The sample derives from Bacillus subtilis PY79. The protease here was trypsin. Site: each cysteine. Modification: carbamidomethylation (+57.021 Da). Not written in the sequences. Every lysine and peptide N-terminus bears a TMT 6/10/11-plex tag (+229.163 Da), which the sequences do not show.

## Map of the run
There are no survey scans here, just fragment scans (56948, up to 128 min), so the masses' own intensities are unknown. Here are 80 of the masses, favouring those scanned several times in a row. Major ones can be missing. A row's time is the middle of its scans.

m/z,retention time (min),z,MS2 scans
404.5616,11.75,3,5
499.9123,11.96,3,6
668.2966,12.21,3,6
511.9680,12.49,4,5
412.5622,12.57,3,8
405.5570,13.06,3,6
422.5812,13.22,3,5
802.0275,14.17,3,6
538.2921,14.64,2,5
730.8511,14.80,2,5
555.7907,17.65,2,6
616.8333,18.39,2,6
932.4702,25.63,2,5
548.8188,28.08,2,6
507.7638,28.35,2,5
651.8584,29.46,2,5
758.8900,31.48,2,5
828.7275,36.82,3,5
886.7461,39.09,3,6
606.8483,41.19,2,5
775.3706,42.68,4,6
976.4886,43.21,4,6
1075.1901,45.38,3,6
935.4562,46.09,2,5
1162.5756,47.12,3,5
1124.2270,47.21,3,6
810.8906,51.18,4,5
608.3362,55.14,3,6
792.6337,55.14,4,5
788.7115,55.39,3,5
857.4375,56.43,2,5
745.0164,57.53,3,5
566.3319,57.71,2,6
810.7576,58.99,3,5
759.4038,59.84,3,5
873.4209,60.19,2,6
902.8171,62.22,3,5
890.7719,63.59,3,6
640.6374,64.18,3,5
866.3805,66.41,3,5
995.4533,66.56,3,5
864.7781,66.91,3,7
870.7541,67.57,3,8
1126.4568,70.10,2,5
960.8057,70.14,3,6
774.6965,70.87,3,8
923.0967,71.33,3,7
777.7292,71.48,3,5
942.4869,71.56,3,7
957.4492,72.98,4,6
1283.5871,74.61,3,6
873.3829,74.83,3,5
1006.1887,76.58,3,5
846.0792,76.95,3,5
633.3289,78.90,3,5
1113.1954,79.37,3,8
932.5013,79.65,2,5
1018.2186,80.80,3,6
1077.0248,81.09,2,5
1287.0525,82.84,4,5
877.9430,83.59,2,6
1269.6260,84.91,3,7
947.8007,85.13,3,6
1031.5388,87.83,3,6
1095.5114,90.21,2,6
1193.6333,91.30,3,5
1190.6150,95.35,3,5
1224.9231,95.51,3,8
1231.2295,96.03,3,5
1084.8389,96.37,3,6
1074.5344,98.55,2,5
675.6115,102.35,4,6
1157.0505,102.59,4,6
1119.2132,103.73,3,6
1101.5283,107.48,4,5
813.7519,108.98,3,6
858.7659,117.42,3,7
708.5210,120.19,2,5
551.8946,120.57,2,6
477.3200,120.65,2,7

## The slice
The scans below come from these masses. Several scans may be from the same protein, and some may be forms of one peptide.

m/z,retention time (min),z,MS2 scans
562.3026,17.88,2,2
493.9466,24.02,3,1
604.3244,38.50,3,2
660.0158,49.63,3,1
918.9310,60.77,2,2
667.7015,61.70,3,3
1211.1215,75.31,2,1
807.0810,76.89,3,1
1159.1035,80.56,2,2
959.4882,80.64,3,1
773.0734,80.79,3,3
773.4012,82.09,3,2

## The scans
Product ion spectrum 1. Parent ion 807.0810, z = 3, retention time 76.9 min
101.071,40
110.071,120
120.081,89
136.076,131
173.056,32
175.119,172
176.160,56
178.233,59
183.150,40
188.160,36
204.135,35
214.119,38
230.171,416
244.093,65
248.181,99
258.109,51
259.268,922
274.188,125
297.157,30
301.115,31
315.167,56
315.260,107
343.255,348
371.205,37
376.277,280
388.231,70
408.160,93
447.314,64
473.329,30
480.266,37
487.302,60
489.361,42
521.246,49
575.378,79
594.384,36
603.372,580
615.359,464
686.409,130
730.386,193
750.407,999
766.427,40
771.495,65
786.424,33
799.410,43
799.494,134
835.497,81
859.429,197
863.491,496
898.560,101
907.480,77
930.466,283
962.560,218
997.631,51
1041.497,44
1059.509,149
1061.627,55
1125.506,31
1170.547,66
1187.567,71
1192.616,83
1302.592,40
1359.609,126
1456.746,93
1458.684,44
Call: IPYM(ox)LVVGDQEAENGAVNVR
Match probability: 90%
From: Threonine--tRNA ligase 1 (thrS, P18255)
Assignments:
101.071,40 imm. Q
110.071,120 n/a
120.081,89 n/a
136.076,131 imm. Y
173.056,32 internal GD
175.119,172 y1
176.160,56 n/a
178.233,59 n/a
183.150,40 n/a
188.160,36 n/a
204.135,35 n/a
214.119,38 internal VN
230.171,416 cleaved tag
244.093,65 internal DQ
248.181,99 n/a
258.109,51 internal QE
259.268,922 n/a
274.188,125 y2
297.157,30 n/a
301.115,31 internal GDQ
315.167,56 n/a
315.260,107 a1
343.255,348 b1
371.205,37 y3-17
376.277,280 n/a
388.231,70 y3
408.160,93 internal PYM(ox)
447.314,64 n/a
473.329,30 n/a
480.266,37 n/a
487.302,60 y4
489.361,42 n/a
521.246,49 internal PYM(ox)L
575.378,79 a3
594.384,36 n/a
603.372,580 b3
615.359,464 y6
686.409,130 b4-64
730.386,193 n/a
750.407,999 b4
766.427,40 n/a
771.495,65 n/a
786.424,33 n/a
799.410,43 n/a
799.494,134 b5-64
835.497,81 a5
859.429,197 n/a
863.491,496 b5
898.560,101 b6-64
907.480,77 n/a
930.466,283 n/a
962.560,218 b6
997.631,51 b7-64
1041.497,44 y10-17
1059.509,149 n/a
1061.627,55 b7
1125.506,31 n/a
1170.547,66 n/a
1187.567,71 n/a
1192.616,83 n/a
1302.592,40 n/a
1359.609,126 n/a
1456.746,93 n/a
1458.684,44 n/a

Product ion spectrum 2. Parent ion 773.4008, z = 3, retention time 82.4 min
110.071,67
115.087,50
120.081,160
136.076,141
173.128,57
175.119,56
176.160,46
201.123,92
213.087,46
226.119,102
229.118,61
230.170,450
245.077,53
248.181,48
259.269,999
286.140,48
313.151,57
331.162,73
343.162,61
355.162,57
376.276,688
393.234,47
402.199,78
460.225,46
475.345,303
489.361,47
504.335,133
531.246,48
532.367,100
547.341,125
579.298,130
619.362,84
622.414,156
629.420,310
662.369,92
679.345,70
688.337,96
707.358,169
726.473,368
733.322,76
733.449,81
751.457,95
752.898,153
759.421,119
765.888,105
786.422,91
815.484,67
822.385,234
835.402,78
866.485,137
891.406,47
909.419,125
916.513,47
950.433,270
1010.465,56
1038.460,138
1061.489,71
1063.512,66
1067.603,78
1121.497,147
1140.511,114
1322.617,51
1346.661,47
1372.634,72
Call: YGEQN(deam)SETISLDEFVK
Match probability: 99%
From: Threonine--tRNA ligase 1 (thrS, P18255)
Assignments:
110.071,67 n/a
115.087,50 n/a
120.081,160 imm. F
136.076,141 imm. Y
173.128,57 n/a
175.119,56 n/a
176.160,46 n/a
201.123,92 n/a
213.087,46 n/a
226.119,102 n/a
229.118,61 n/a
230.170,450 cleaved tag
245.077,53 n/a
248.181,48 n/a
259.269,999 n/a
286.140,48 n/a
313.151,57 n/a
331.162,73 n/a
343.162,61 n/a
355.162,57 n/a
376.276,688 y1
393.234,47 b1
402.199,78 n/a
460.225,46 n/a
475.345,303 y2
489.361,47 n/a
504.335,133 n/a
531.246,48 n/a
532.367,100 n/a
547.341,125 n/a
579.298,130 b3
619.362,84 n/a
622.414,156 y3
629.420,310 n/a
662.369,92 n/a
679.345,70 n/a
688.337,96 n/a
707.358,169 b4
726.473,368 n/a
733.322,76 n/a
733.449,81 y4-18
751.457,95 y4
752.898,153 n/a
759.421,119 n/a
765.888,105 n/a
786.422,91 n/a
815.484,67 n/a
822.385,234 b5
835.402,78 n/a
866.485,137 y5
891.406,47 b6-18
909.419,125 b6
916.513,47 n/a
950.433,270 n/a
1010.465,56 a7
1038.460,138 b7
1061.489,71 n/a
1063.512,66 n/a
1067.603,78 n/a
1121.497,147 b8-18
1140.511,114 n/a
1322.617,51 n/a
1346.661,47 n/a
1372.634,72 n/a

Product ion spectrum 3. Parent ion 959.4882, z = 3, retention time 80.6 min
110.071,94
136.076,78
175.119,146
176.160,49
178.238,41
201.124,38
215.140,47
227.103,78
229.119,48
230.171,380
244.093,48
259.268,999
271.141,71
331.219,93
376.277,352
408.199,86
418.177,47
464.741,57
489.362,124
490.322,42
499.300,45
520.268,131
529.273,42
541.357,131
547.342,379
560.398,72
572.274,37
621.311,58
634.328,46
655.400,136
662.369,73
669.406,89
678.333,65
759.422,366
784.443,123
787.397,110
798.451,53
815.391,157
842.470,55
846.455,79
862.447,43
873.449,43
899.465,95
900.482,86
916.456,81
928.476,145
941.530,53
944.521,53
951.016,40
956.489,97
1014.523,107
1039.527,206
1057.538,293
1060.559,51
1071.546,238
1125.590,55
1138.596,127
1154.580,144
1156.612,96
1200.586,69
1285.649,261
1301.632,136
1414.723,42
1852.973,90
Call: TPINEDGTVEIITEGSEEGLQIM(ox)R
Match probability: 90%
From: Threonine--tRNA ligase 1 (thrS, P18255)
Assignments:
110.071,94 n/a
136.076,78 n/a
175.119,146 y1
176.160,49 n/a
178.238,41 n/a
201.124,38 n/a
215.140,47 n/a
227.103,78 n/a
229.119,48 n/a
230.171,380 cleaved tag
244.093,48 n/a
259.268,999 n/a
271.141,71 n/a
331.219,93 b1
376.277,352 n/a
408.199,86 n/a
418.177,47 n/a
464.741,57 n/a
489.362,124 n/a
490.322,42 n/a
499.300,45 y4-64
520.268,131 n/a
529.273,42 n/a
541.357,131 b3
547.342,379 n/a
560.398,72 n/a
572.274,37 n/a
621.311,58 n/a
634.328,46 n/a
655.400,136 b4
662.369,73 n/a
669.406,89 y6-64
678.333,65 n/a
759.422,366 n/a
784.443,123 b5
787.397,110 y14-18(2+)
798.451,53 y7-64
815.391,157 n/a
842.470,55 n/a
846.455,79 n/a
862.447,43 y7
873.449,43 n/a
899.465,95 b6
900.482,86 n/a
916.456,81 n/a
928.476,145 n/a
941.530,53 n/a
944.521,53 n/a
951.016,40 n/a
956.489,97 b7
1014.523,107 y9-64
1039.527,206 b8-18
1057.538,293 b8
1060.559,51 n/a
1071.546,238 y10-64
1125.590,55 n/a
1138.596,127 b9-18
1154.580,144 n/a
1156.612,96 b9
1200.586,69 y11-64
1285.649,261 b10
1301.632,136 y12-64
1414.723,42 y13-64
1852.973,90 n/a

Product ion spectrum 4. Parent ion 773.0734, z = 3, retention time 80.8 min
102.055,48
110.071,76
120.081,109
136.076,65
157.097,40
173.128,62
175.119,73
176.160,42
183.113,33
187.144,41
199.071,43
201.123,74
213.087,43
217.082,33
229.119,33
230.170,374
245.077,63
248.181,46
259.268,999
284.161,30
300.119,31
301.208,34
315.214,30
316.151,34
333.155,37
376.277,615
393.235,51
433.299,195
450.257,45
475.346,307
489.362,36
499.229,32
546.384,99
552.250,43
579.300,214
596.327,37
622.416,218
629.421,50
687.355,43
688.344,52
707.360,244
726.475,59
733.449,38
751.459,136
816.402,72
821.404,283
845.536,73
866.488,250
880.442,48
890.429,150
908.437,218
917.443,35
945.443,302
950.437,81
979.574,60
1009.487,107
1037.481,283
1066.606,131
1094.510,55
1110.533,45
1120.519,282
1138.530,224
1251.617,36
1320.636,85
Relative to scan 2, the neutral mass is about 0.98 Da lighter. Recurring here: that scan's b1, b3, b4, y1, y2, y3, y4 and y5. Moved by the same mass: that scan's b5 to 821.404, b6 to 908.437, b7 to 1037.481.
Call: YGEQNSETISLDEFVK
Match probability: 99%
From: Threonine--tRNA ligase 1 (thrS, P18255)
Assignments:
102.055,48 imm. E
110.071,76 n/a
120.081,109 imm. F
136.076,65 imm. Y
157.097,40 n/a
173.128,62 internal IS-28
175.119,73 n/a
176.160,42 n/a
183.113,33 internal IS-18
187.144,41 n/a
199.071,43 internal SE-18
201.123,74 internal IS
213.087,43 n/a
217.082,33 internal SE
229.119,33 internal LD
230.170,374 cleaved tag
245.077,63 internal DE
248.181,46 n/a
259.268,999 n/a
284.161,30 n/a
300.119,31 n/a
301.208,34 n/a
315.214,30 n/a
316.151,34 internal SLD
333.155,37 n/a
376.277,615 y1
393.235,51 b1
433.299,195 n/a
450.257,45 b2
475.346,307 y2
489.362,36 n/a
499.229,32 n/a
546.384,99 n/a
552.250,43 n/a
579.300,214 b3
596.327,37 n/a
622.416,218 y3
629.421,50 n/a
687.355,43 n/a
688.344,52 n/a
707.360,244 b4
726.475,59 n/a
733.449,38 y4-18
751.459,136 y4
816.402,72 n/a
821.404,283 b5
845.536,73 n/a
866.488,250 y5
880.442,48 a6
890.429,150 b6-18
908.437,218 b6
917.443,35 n/a
945.443,302 n/a
950.437,81 n/a
979.574,60 y6
1009.487,107 a7
1037.481,283 b7
1066.606,131 y7
1094.510,55 n/a
1110.533,45 a8
1120.519,282 b8-18
1138.530,224 b8
1251.617,36 b9
1320.636,85 b10-18

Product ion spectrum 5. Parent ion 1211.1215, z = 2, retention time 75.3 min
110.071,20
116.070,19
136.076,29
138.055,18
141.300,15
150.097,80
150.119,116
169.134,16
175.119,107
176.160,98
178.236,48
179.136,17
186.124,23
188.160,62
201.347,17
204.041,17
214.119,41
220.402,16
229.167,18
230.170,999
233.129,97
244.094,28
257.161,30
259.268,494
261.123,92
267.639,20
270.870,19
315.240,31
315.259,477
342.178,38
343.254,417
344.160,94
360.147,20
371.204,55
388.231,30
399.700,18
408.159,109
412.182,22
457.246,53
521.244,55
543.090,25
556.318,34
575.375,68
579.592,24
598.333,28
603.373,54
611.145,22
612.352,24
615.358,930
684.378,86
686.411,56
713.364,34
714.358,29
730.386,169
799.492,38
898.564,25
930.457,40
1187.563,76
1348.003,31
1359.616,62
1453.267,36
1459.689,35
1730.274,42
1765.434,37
Call: IPYM(ox)LVVGDQEAEN(deam)GAVNVR selected as M+1
Match probability: 70%
From: Threonine--tRNA ligase 1 (thrS, P18255), if the peptide is right
Assignments:
110.071,20 n/a
116.070,19 n/a
136.076,29 imm. Y
138.055,18 n/a
141.300,15 n/a
150.097,80 n/a
150.119,116 n/a
169.134,16 n/a
175.119,107 y1
176.160,98 n/a
178.236,48 n/a
179.136,17 n/a
186.124,23 internal VN-28
188.160,62 n/a
201.347,17 n/a
204.041,17 n/a
214.119,41 internal VN
220.402,16 n/a
229.167,18 n/a
230.170,999 cleaved tag
233.129,97 internal PY-28
244.094,28 internal DQ
257.161,30 y2-17
259.268,494 n/a
261.123,92 internal PY
267.639,20 n/a
270.870,19 n/a
315.240,31 n/a
315.259,477 a1
342.178,38 internal GAVN
343.254,417 b1
344.160,94 n/a
360.147,20 n/a
371.204,55 y3-17
388.231,30 y3
399.700,18 n/a
408.159,109 internal PYM(ox)
412.182,22 n/a
457.246,53 n/a
521.244,55 internal PYM(ox)L
543.090,25 n/a
556.318,34 n/a
575.375,68 a3
579.592,24 n/a
598.333,28 y6-17
603.373,54 b3
611.145,22 n/a
612.352,24 n/a
615.358,930 y6
684.378,86 n/a
686.411,56 b4-64
713.364,34 y7-17
714.358,29 n/a
730.386,169 y7
799.492,38 b5-64
898.564,25 b6-64
930.457,40 y9
1187.563,76 y11
1348.003,31 n/a
1359.616,62 y13
1453.267,36 n/a
1459.689,35 n/a
1730.274,42 n/a
1765.434,37 n/a

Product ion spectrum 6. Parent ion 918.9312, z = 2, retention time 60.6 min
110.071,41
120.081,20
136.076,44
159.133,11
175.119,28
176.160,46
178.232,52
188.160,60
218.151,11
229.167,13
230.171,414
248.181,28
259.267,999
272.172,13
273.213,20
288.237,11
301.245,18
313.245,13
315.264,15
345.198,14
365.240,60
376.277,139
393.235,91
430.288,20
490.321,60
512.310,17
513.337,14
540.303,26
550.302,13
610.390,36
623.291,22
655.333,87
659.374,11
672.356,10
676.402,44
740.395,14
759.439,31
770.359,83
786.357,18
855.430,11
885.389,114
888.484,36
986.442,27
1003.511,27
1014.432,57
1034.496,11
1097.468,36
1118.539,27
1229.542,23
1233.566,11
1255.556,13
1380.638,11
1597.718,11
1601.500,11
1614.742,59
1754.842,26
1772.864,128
Call: YFDDDEM(ox)WNK
Match probability: 99%
From: Threonine--tRNA ligase 1 (thrS, P18255)
Assignments:
110.071,41 n/a
120.081,20 imm. F
136.076,44 imm. Y
159.133,11 n/a
175.119,28 n/a
176.160,46 n/a
178.232,52 n/a
188.160,60 n/a
218.151,11 n/a
229.167,13 n/a
230.171,414 cleaved tag
248.181,28 n/a
259.267,999 n/a
272.172,13 n/a
273.213,20 n/a
288.237,11 n/a
301.245,18 n/a
313.245,13 n/a
315.264,15 n/a
345.198,14 n/a
365.240,60 a1
376.277,139 y1
393.235,91 b1
430.288,20 n/a
490.321,60 y2
512.310,17 a2
513.337,14 n/a
540.303,26 b2
550.302,13 n/a
610.390,36 n/a
623.291,22 n/a
655.333,87 b3
659.374,11 y3-17
672.356,10 n/a
676.402,44 y3
740.395,14 n/a
759.439,31 y4-64
770.359,83 b4
786.357,18 n/a
855.430,11 n/a
885.389,114 b5
888.484,36 y5-64
986.442,27 n/a
1003.511,27 y6-64
1014.432,57 b6
1034.496,11 n/a
1097.468,36 b7-64
1118.539,27 y7-64
1229.542,23 n/a
1233.566,11 y8-64
1255.556,13 n/a
1380.638,11 y9-64
1597.718,11 n/a
1601.500,11 n/a
1614.742,59 n/a
1754.842,26 n/a
1772.864,128 n/a

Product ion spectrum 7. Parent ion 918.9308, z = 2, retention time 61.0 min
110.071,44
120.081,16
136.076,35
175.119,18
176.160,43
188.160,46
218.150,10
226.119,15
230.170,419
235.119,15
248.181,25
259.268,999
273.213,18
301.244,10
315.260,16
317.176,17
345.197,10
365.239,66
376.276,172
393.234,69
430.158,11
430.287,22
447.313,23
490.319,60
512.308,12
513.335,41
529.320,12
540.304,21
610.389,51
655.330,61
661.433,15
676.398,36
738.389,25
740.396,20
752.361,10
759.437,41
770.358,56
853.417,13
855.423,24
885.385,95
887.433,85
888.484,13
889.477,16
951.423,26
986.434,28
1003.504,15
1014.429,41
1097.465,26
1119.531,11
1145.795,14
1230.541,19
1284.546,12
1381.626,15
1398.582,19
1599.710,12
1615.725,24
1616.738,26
Same precursor as scan 6 and at about the same time. Shared peaks include scan 6's b2, b3, b4, b5, b6, y1, y2 and y3.
Call: YFDDDEM(ox)WNK
Match probability: 99%
From: Threonine--tRNA ligase 1 (thrS, P18255)
Assignments:
110.071,44 n/a
120.081,16 imm. F
136.076,35 imm. Y
175.119,18 n/a
176.160,43 n/a
188.160,46 n/a
218.150,10 n/a
226.119,15 n/a
230.170,419 cleaved tag
235.119,15 n/a
248.181,25 n/a
259.268,999 n/a
273.213,18 n/a
301.244,10 n/a
315.260,16 n/a
317.176,17 n/a
345.197,10 n/a
365.239,66 a1
376.276,172 y1
393.234,69 b1
430.158,11 n/a
430.287,22 n/a
447.313,23 n/a
490.319,60 y2
512.308,12 a2
513.335,41 n/a
529.320,12 n/a
540.304,21 b2
610.389,51 n/a
655.330,61 b3
661.433,15 n/a
676.398,36 y3
738.389,25 n/a
740.396,20 n/a
752.361,10 n/a
759.437,41 y4-64
770.358,56 b4
853.417,13 n/a
855.423,24 n/a
885.385,95 b5
887.433,85 n/a
888.484,13 y5-64
889.477,16 n/a
951.423,26 n/a
986.434,28 a6
1003.504,15 y6-64
1014.429,41 b6
1097.465,26 b7-64
1119.531,11 n/a
1145.795,14 n/a
1230.541,19 n/a
1284.546,12 n/a
1381.626,15 n/a
1398.582,19 n/a
1599.710,12 n/a
1615.725,24 n/a
1616.738,26 n/a

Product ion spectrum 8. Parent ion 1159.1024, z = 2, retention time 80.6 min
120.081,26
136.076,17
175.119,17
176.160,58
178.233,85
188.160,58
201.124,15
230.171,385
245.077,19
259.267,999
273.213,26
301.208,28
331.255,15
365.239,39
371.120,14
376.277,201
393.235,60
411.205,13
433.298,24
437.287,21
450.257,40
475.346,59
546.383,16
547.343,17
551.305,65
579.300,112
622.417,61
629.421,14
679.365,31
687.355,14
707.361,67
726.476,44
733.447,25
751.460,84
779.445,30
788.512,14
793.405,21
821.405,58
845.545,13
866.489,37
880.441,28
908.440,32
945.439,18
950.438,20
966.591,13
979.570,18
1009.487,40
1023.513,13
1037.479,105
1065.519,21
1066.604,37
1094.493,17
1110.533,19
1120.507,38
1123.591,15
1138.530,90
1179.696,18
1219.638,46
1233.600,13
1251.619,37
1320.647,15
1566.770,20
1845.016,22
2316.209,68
Same neutral mass as scan 4, in a different charge state and at about the same time. The peaks in common include that scan's b9, y1, y2, y3, y4, y5, y6 and y7.
Call: YGEQNSETISLDEFVK
Match probability: 99%
From: Threonine--tRNA ligase 1 (thrS, P18255)
Assignments:
120.081,26 imm. F
136.076,17 imm. Y
175.119,17 n/a
176.160,58 n/a
178.233,85 n/a
188.160,58 n/a
201.124,15 n/a
230.171,385 cleaved tag
245.077,19 n/a
259.267,999 n/a
273.213,26 n/a
301.208,28 n/a
331.255,15 n/a
365.239,39 a1
371.120,14 n/a
376.277,201 y1
393.235,60 b1
411.205,13 n/a
433.298,24 n/a
437.287,21 n/a
450.257,40 b2
475.346,59 y2
546.383,16 n/a
547.343,17 n/a
551.305,65 a3
579.300,112 b3
622.417,61 y3
629.421,14 n/a
679.365,31 a4
687.355,14 n/a
707.361,67 b4
726.476,44 n/a
733.447,25 y4-18
751.460,84 y4
779.445,30 n/a
788.512,14 n/a
793.405,21 a5
821.405,58 b5
845.545,13 n/a
866.489,37 y5
880.441,28 a6
908.440,32 b6
945.439,18 n/a
950.438,20 n/a
966.591,13 n/a
979.570,18 y6
1009.487,40 a7
1023.513,13 n/a
1037.479,105 b7
1065.519,21 n/a
1066.604,37 y7
1094.493,17 n/a
1110.533,19 a8
1120.507,38 b8-18
1123.591,15 n/a
1138.530,90 b8
1179.696,18 y8
1219.638,46 n/a
1233.600,13 b9-18
1251.619,37 b9
1320.647,15 b10-18
1566.770,20 b12
1845.016,22 n/a
2316.209,68 n/a

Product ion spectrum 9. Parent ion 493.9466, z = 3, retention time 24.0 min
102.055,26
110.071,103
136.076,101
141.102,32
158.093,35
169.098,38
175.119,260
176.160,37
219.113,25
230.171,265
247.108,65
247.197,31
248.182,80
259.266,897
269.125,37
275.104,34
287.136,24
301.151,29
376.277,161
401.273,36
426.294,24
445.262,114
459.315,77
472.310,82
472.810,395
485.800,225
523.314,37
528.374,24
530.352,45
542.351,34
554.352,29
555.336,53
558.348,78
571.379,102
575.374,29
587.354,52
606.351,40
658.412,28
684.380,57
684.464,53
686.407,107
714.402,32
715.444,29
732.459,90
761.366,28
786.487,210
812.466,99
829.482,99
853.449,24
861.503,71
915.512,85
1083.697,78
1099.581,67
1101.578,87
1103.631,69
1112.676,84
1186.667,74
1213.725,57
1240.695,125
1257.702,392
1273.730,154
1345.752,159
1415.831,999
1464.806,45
Call: M(ox)LEEAKER
Match probability: 90%
From: Threonine--tRNA ligase 1 (thrS, P18255)
Assignments:
102.055,26 imm. E
110.071,103 n/a
136.076,101 n/a
141.102,32 n/a
158.093,35 y1-17
169.098,38 n/a
175.119,260 y1
176.160,37 n/a
219.113,25 n/a
230.171,265 cleaved tag
247.108,65 n/a
247.197,31 n/a
248.182,80 n/a
259.266,897 n/a
269.125,37 n/a
275.104,34 n/a
287.136,24 y2-17
301.151,29 n/a
376.277,161 n/a
401.273,36 n/a
426.294,24 b2-64
445.262,114 n/a
459.315,77 n/a
472.310,82 n/a
472.810,395 n/a
485.800,225 n/a
523.314,37 n/a
528.374,24 n/a
530.352,45 n/a
542.351,34 n/a
554.352,29 n/a
555.336,53 b3-64
558.348,78 n/a
571.379,102 n/a
575.374,29 n/a
587.354,52 n/a
606.351,40 n/a
658.412,28 n/a
684.380,57 b4-64
684.464,53 n/a
686.407,107 n/a
714.402,32 n/a
715.444,29 n/a
732.459,90 y4
761.366,28 n/a
786.487,210 n/a
812.466,99 n/a
829.482,99 n/a
853.449,24 n/a
861.503,71 y5
915.512,85 n/a
1083.697,78 n/a
1099.581,67 n/a
1101.578,87 n/a
1103.631,69 y7
1112.676,84 b6-64
1186.667,74 n/a
1213.725,57 n/a
1240.695,125 n/a
1257.702,392 n/a
1273.730,154 n/a
1345.752,159 n/a
1415.831,999 n/a
1464.806,45 n/a

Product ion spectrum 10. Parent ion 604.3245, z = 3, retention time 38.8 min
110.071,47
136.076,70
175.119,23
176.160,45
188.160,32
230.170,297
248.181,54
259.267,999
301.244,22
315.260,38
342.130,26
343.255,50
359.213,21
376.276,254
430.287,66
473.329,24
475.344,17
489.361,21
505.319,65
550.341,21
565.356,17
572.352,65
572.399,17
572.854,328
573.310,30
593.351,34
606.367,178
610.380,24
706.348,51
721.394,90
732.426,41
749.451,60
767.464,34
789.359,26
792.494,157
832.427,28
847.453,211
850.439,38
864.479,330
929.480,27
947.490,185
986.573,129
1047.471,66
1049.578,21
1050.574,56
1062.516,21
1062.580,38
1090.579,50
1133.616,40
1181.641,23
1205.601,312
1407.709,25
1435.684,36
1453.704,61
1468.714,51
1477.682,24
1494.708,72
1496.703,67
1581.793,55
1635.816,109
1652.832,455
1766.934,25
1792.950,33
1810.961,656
Call: LSYRDPEDTEK
Match probability: 99%
From: Threonine--tRNA ligase 1 (thrS, P18255)
Assignments:
110.071,47 n/a
136.076,70 imm. Y
175.119,23 n/a
176.160,45 n/a
188.160,32 n/a
230.170,297 cleaved tag
248.181,54 n/a
259.267,999 n/a
301.244,22 n/a
315.260,38 a1
342.130,26 internal DPE
343.255,50 b1
359.213,21 n/a
376.276,254 y1
430.287,66 b2
473.329,24 n/a
475.344,17 n/a
489.361,21 n/a
505.319,65 y2
550.341,21 n/a
565.356,17 a3
572.352,65 n/a
572.399,17 n/a
572.854,328 n/a
573.310,30 n/a
593.351,34 b3
606.367,178 y3
610.380,24 n/a
706.348,51 n/a
721.394,90 y4
732.426,41 b4-17
749.451,60 b4
767.464,34 n/a
789.359,26 n/a
792.494,157 n/a
832.427,28 y5-18
847.453,211 b5-17
850.439,38 y5
864.479,330 b5
929.480,27 y6-18
947.490,185 y6
986.573,129 n/a
1047.471,66 n/a
1049.578,21 n/a
1050.574,56 n/a
1062.516,21 y7
1062.580,38 a7
1090.579,50 b7
1133.616,40 n/a
1181.641,23 n/a
1205.601,312 b8
1407.709,25 n/a
1435.684,36 b10
1453.704,61 n/a
1468.714,51 y10
1477.682,24 n/a
1494.708,72 n/a
1496.703,67 n/a
1581.793,55 n/a
1635.816,109 n/a
1652.832,455 n/a
1766.934,25 n/a
1792.950,33 n/a
1810.961,656 precursor

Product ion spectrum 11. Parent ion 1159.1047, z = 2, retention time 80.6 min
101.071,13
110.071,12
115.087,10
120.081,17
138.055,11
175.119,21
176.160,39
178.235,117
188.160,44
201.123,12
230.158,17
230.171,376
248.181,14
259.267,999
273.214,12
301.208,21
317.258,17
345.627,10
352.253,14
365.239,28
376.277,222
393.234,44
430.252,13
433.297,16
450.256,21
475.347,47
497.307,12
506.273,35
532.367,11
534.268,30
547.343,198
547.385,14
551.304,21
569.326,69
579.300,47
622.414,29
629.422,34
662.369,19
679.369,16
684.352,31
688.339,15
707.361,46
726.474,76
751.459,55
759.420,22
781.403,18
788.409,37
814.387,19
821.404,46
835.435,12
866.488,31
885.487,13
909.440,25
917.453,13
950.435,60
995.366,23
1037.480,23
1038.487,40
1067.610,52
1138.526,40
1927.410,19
The same neutral mass as scan 4, at another charge and at about the same time. The peaks in common include that scan's b5, b7, b8, y1, y2, y3, y4 and y5.
Call: YGEQNSETISLDEFVK
Match probability: 99%
From: Threonine--tRNA ligase 1 (thrS, P18255)
Assignments:
101.071,13 imm. Q
110.071,12 n/a
115.087,10 n/a
120.081,17 imm. F
138.055,11 n/a
175.119,21 n/a
176.160,39 n/a
178.235,117 n/a
188.160,44 n/a
201.123,12 n/a
230.158,17 n/a
230.171,376 cleaved tag
248.181,14 n/a
259.267,999 n/a
273.214,12 n/a
301.208,21 n/a
317.258,17 n/a
345.627,10 n/a
352.253,14 n/a
365.239,28 a1
376.277,222 y1
393.234,44 b1
430.252,13 n/a
433.297,16 n/a
450.256,21 b2
475.347,47 y2
497.307,12 n/a
506.273,35 n/a
532.367,11 n/a
534.268,30 n/a
547.343,198 n/a
547.385,14 n/a
551.304,21 a3
569.326,69 n/a
579.300,47 b3
622.414,29 y3
629.422,34 n/a
662.369,19 n/a
679.369,16 a4
684.352,31 n/a
688.339,15 n/a
707.361,46 b4
726.474,76 n/a
751.459,55 y4
759.420,22 n/a
781.403,18 n/a
788.409,37 n/a
814.387,19 n/a
821.404,46 b5
835.435,12 n/a
866.488,31 y5
885.487,13 n/a
909.440,25 n/a
917.453,13 n/a
950.435,60 n/a
995.366,23 n/a
1037.480,23 b7
1038.487,40 n/a
1067.610,52 n/a
1138.526,40 b8
1927.410,19 n/a

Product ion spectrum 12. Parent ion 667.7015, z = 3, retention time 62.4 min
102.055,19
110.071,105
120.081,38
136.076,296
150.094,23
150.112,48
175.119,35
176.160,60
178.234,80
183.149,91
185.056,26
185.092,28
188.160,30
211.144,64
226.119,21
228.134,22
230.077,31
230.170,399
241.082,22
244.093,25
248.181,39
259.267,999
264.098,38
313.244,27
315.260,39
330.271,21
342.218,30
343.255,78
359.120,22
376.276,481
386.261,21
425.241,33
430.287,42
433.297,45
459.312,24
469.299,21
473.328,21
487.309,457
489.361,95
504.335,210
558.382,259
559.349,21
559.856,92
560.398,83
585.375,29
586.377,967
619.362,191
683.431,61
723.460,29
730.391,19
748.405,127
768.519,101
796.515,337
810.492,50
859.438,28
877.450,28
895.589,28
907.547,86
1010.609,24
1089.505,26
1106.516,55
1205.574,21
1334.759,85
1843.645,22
Call: ISGVPIVN(deam)NEEDQK
Match probability: 95%
Close rivals: ISGVPIVNN(deam)EEDQK [5%]
From: Inosine-5'-monophosphate dehydrogenase (guaB, P21879)
Assignments, assuming the first:
102.055,19 imm. E
110.071,105 n/a
120.081,38 n/a
136.076,296 n/a
150.094,23 n/a
150.112,48 n/a
175.119,35 n/a
176.160,60 n/a
178.234,80 n/a
183.149,91 internal PI-28
185.056,26 n/a
185.092,28 n/a
188.160,30 n/a
211.144,64 internal PI
226.119,21 n/a
228.134,22 n/a
230.077,31 internal N(deam)N
230.170,399 cleaved tag
241.082,22 n/a
244.093,25 internal NE
248.181,39 n/a
259.267,999 n/a
264.098,38 n/a
313.244,27 n/a
315.260,39 a1
330.271,21 n/a
342.218,30 n/a
343.255,78 b1
359.120,22 internal N(deam)NE
376.276,481 y1
386.261,21 n/a
425.241,33 internal PIVN(deam)
430.287,42 b2
433.297,45 n/a
459.312,24 a3
469.299,21 b3-18
473.328,21 n/a
487.309,457 b3
489.361,95 n/a
504.335,210 y2
558.382,259 a4
559.349,21 n/a
559.856,92 n/a
560.398,83 n/a
585.375,29 n/a
586.377,967 b4
619.362,191 y3
683.431,61 b5
723.460,29 n/a
730.391,19 y4-18
748.405,127 y4
768.519,101 a6
796.515,337 b6
810.492,50 n/a
859.438,28 y5-18
877.450,28 y5
895.589,28 b7
907.547,86 n/a
1010.609,24 b8
1089.505,26 n/a
1106.516,55 y7
1205.574,21 n/a
1334.759,85 n/a
1843.645,22 n/a

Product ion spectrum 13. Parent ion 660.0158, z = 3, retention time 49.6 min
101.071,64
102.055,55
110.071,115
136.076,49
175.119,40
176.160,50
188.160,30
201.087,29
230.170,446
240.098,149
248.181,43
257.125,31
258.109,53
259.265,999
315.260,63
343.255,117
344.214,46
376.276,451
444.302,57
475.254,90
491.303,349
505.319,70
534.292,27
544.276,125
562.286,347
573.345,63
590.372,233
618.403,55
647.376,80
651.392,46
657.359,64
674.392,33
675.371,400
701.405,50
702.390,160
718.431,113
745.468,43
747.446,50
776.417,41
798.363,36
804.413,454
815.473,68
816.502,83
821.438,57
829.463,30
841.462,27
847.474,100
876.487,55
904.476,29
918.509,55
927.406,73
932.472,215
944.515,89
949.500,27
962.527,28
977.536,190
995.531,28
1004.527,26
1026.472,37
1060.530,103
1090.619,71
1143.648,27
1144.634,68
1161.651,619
Call: NMSIEQQAEQVDK
Match probability: 99%
From: Inosine-5'-monophosphate dehydrogenase (guaB, P21879)
Assignments:
101.071,64 imm. Q
102.055,55 imm. E
110.071,115 n/a
136.076,49 n/a
175.119,40 n/a
176.160,50 n/a
188.160,30 n/a
201.087,29 internal AE
230.170,446 cleaved tag
240.098,149 internal EQ-18
248.181,43 n/a
257.125,31 internal QQ
258.109,53 internal EQ
259.265,999 n/a
315.260,63 n/a
343.255,117 n/a
344.214,46 b1
376.276,451 y1
444.302,57 n/a
475.254,90 b2
491.303,349 y2
505.319,70 n/a
534.292,27 a3
544.276,125 b3-18
562.286,347 b3
573.345,63 y3-17
590.372,233 y3
618.403,55 n/a
647.376,80 a4
651.392,46 n/a
657.359,64 b4-18
674.392,33 n/a
675.371,400 b4
701.405,50 y4-17
702.390,160 n/a
718.431,113 y4
745.468,43 n/a
747.446,50 n/a
776.417,41 a5
798.363,36 n/a
804.413,454 b5
815.473,68 n/a
816.502,83 n/a
821.438,57 n/a
829.463,30 y5-18
841.462,27 n/a
847.474,100 y5
876.487,55 n/a
904.476,29 a6
918.509,55 y6
927.406,73 n/a
932.472,215 b6
944.515,89 n/a
949.500,27 n/a
962.527,28 n/a
977.536,190 n/a
995.531,28 n/a
1004.527,26 n/a
1026.472,37 n/a
1060.530,103 b7
1090.619,71 n/a
1143.648,27 n/a
1144.634,68 n/a
1161.651,619 n/a

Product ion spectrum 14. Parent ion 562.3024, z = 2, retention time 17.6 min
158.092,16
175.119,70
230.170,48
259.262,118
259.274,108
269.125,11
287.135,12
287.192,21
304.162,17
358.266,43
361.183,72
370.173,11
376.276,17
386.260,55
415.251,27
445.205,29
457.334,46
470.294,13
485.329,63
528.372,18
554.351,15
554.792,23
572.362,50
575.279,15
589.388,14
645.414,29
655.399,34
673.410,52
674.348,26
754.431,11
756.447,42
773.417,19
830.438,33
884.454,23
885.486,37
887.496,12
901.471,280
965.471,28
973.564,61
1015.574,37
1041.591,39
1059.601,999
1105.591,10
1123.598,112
Call: GVVSTM(ox)ER
Match probability: 99%
From: Threonine--tRNA ligase 1 (thrS, P18255)
Assignments:
158.092,16 y1-17
175.119,70 y1
230.170,48 cleaved tag
259.262,118 n/a
259.274,108 n/a
269.125,11 n/a
287.135,12 y2-17
287.192,21 b1
304.162,17 y2
358.266,43 a2
361.183,72 n/a
370.173,11 n/a
376.276,17 n/a
386.260,55 b2
415.251,27 n/a
445.205,29 n/a
457.334,46 a3
470.294,13 n/a
485.329,63 b3
528.372,18 n/a
554.351,15 b4-18
554.792,23 n/a
572.362,50 b4
575.279,15 y5-64
589.388,14 n/a
645.414,29 a5
655.399,34 b5-18
673.410,52 b5
674.348,26 y6-64
754.431,11 n/a
756.447,42 b6-64
773.417,19 y7-64
830.438,33 n/a
884.454,23 n/a
885.486,37 b7-64
887.496,12 n/a
901.471,280 n/a
965.471,28 n/a
973.564,61 n/a
1015.574,37 n/a
1041.591,39 n/a
1059.601,999 n/a
1105.591,10 n/a
1123.598,112 precursor

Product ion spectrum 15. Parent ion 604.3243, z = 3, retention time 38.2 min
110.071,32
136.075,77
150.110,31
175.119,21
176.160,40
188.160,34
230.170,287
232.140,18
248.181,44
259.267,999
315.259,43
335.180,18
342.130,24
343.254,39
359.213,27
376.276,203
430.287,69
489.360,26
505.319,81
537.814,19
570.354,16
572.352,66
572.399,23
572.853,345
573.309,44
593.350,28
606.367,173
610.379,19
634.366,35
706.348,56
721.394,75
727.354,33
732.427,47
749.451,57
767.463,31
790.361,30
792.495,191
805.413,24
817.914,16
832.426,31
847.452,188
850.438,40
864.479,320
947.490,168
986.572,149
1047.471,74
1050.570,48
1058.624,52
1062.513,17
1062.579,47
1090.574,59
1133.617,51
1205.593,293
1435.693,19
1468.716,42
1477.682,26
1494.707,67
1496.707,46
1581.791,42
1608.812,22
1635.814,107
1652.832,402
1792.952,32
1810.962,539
Same precursor as scan 10. The peaks in common include scan 10's y1, y2, y3, y4, y5, y6, y7 and y10.
Call: LSYRDPEDTEK
Match probability: 99%
From: Threonine--tRNA ligase 1 (thrS, P18255)
Assignments:
110.071,32 n/a
136.075,77 imm. Y
150.110,31 n/a
175.119,21 n/a
176.160,40 n/a
188.160,34 n/a
230.170,287 cleaved tag
232.140,18 n/a
248.181,44 n/a
259.267,999 n/a
315.259,43 a1
335.180,18 n/a
342.130,24 internal DPE
343.254,39 b1
359.213,27 n/a
376.276,203 y1
430.287,69 b2
489.360,26 n/a
505.319,81 y2
537.814,19 n/a
570.354,16 n/a
572.352,66 n/a
572.399,23 n/a
572.853,345 n/a
573.309,44 n/a
593.350,28 b3
606.367,173 y3
610.379,19 n/a
634.366,35 n/a
706.348,56 n/a
721.394,75 y4
727.354,33 n/a
732.427,47 b4-17
749.451,57 b4
767.463,31 n/a
790.361,30 n/a
792.495,191 n/a
805.413,24 n/a
817.914,16 n/a
832.426,31 y5-18
847.452,188 b5-17
850.438,40 y5
864.479,320 b5
947.490,168 y6
986.572,149 n/a
1047.471,74 n/a
1050.570,48 n/a
1058.624,52 n/a
1062.513,17 y7
1062.579,47 a7
1090.574,59 b7
1133.617,51 n/a
1205.593,293 b8
1435.693,19 b10
1468.716,42 y10
1477.682,26 n/a
1494.707,67 n/a
1496.707,46 n/a
1581.791,42 n/a
1608.812,22 n/a
1635.814,107 n/a
1652.832,402 n/a
1792.952,32 n/a
1810.962,539 precursor

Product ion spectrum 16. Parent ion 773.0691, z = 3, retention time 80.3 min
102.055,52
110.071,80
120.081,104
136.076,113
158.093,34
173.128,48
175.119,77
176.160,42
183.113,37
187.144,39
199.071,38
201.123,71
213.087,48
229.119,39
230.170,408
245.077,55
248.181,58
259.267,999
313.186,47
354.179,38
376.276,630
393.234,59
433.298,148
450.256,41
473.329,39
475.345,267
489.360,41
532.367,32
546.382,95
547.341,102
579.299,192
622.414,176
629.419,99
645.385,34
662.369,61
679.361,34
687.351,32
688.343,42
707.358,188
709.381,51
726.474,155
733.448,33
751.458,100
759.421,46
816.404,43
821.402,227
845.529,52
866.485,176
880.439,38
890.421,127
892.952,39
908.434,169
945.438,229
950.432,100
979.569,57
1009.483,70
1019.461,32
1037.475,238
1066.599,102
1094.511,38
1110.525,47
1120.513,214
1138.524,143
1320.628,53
The same neutral mass as scan 8, in a different charge state and at about the same time. The peaks in common include that scan's b8, y1, y2, y3, y4, y5, y6 and y7.
Call: YGEQNSETISLDEFVK
Match probability: 99%
From: Threonine--tRNA ligase 1 (thrS, P18255)
Assignments:
102.055,52 imm. E
110.071,80 n/a
120.081,104 imm. F
136.076,113 imm. Y
158.093,34 n/a
173.128,48 internal IS-28
175.119,77 n/a
176.160,42 n/a
183.113,37 internal IS-18
187.144,39 n/a
199.071,38 n/a
201.123,71 internal IS
213.087,48 n/a
229.119,39 internal LD
230.170,408 cleaved tag
245.077,55 internal DE
248.181,58 n/a
259.267,999 n/a
313.186,47 n/a
354.179,38 n/a
376.276,630 y1
393.234,59 b1
433.298,148 n/a
450.256,41 b2
473.329,39 n/a
475.345,267 y2
489.360,41 n/a
532.367,32 n/a
546.382,95 n/a
547.341,102 n/a
579.299,192 b3
622.414,176 y3
629.419,99 n/a
645.385,34 n/a
662.369,61 n/a
679.361,34 a4
687.351,32 n/a
688.343,42 n/a
707.358,188 b4
709.381,51 n/a
726.474,155 n/a
733.448,33 y4-18
751.458,100 y4
759.421,46 n/a
816.404,43 n/a
821.402,227 b5
845.529,52 n/a
866.485,176 y5
880.439,38 a6
890.421,127 b6-18
892.952,39 n/a
908.434,169 b6
945.438,229 n/a
950.432,100 n/a
979.569,57 y6
1009.483,70 a7
1019.461,32 b7-18
1037.475,238 b7
1066.599,102 y7
1094.511,38 n/a
1110.525,47 a8
1120.513,214 b8-18
1138.524,143 b8
1320.628,53 b10-18

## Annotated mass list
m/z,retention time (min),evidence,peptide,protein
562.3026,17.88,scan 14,GVVSTM(ox)ER,thrS
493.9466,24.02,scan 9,M(ox)LEEAKER,thrS
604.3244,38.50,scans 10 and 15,LSYRDPEDTEK,thrS
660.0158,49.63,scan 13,NMSIEQQAEQVDK,guaB
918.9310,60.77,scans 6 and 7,YFDDDEM(ox)WNK,thrS
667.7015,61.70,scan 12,ISGVPIVN(deam)NEEDQK (site uncertain),guaB
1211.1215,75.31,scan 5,IPYM(ox)LVVGDQEAEN(deam)GAVNVR selected as M+1 (uncertain),"thrS, if the peptide is right"
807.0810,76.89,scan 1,IPYM(ox)LVVGDQEAENGAVNVR,thrS
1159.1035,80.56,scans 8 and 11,YGEQNSETISLDEFVK,thrS
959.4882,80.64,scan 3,TPINEDGTVEIITEGSEEGLQIM(ox)R,thrS
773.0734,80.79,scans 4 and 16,YGEQNSETISLDEFVK,thrS
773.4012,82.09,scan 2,YGEQN(deam)SETISLDEFVK,thrS

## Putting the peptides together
- Scans 1, 2, 3, 4, 6, 7, 8, 9, 10, 11, 14, 15 and 16: 7 peptides of Threonine--tRNA ligase 1 (thrS, P18255). These scans cover residues 52-75, 237-244, 424-444, 521-528, 599-618 and 620-635 of its 643 residues. Scan 5 may belong here too.
- Scans 12 and 13: 2 peptides of Inosine-5'-monophosphate dehydrogenase (guaB, P21879). These scans cover residues 75-87 and 120-133 of its 488 residues.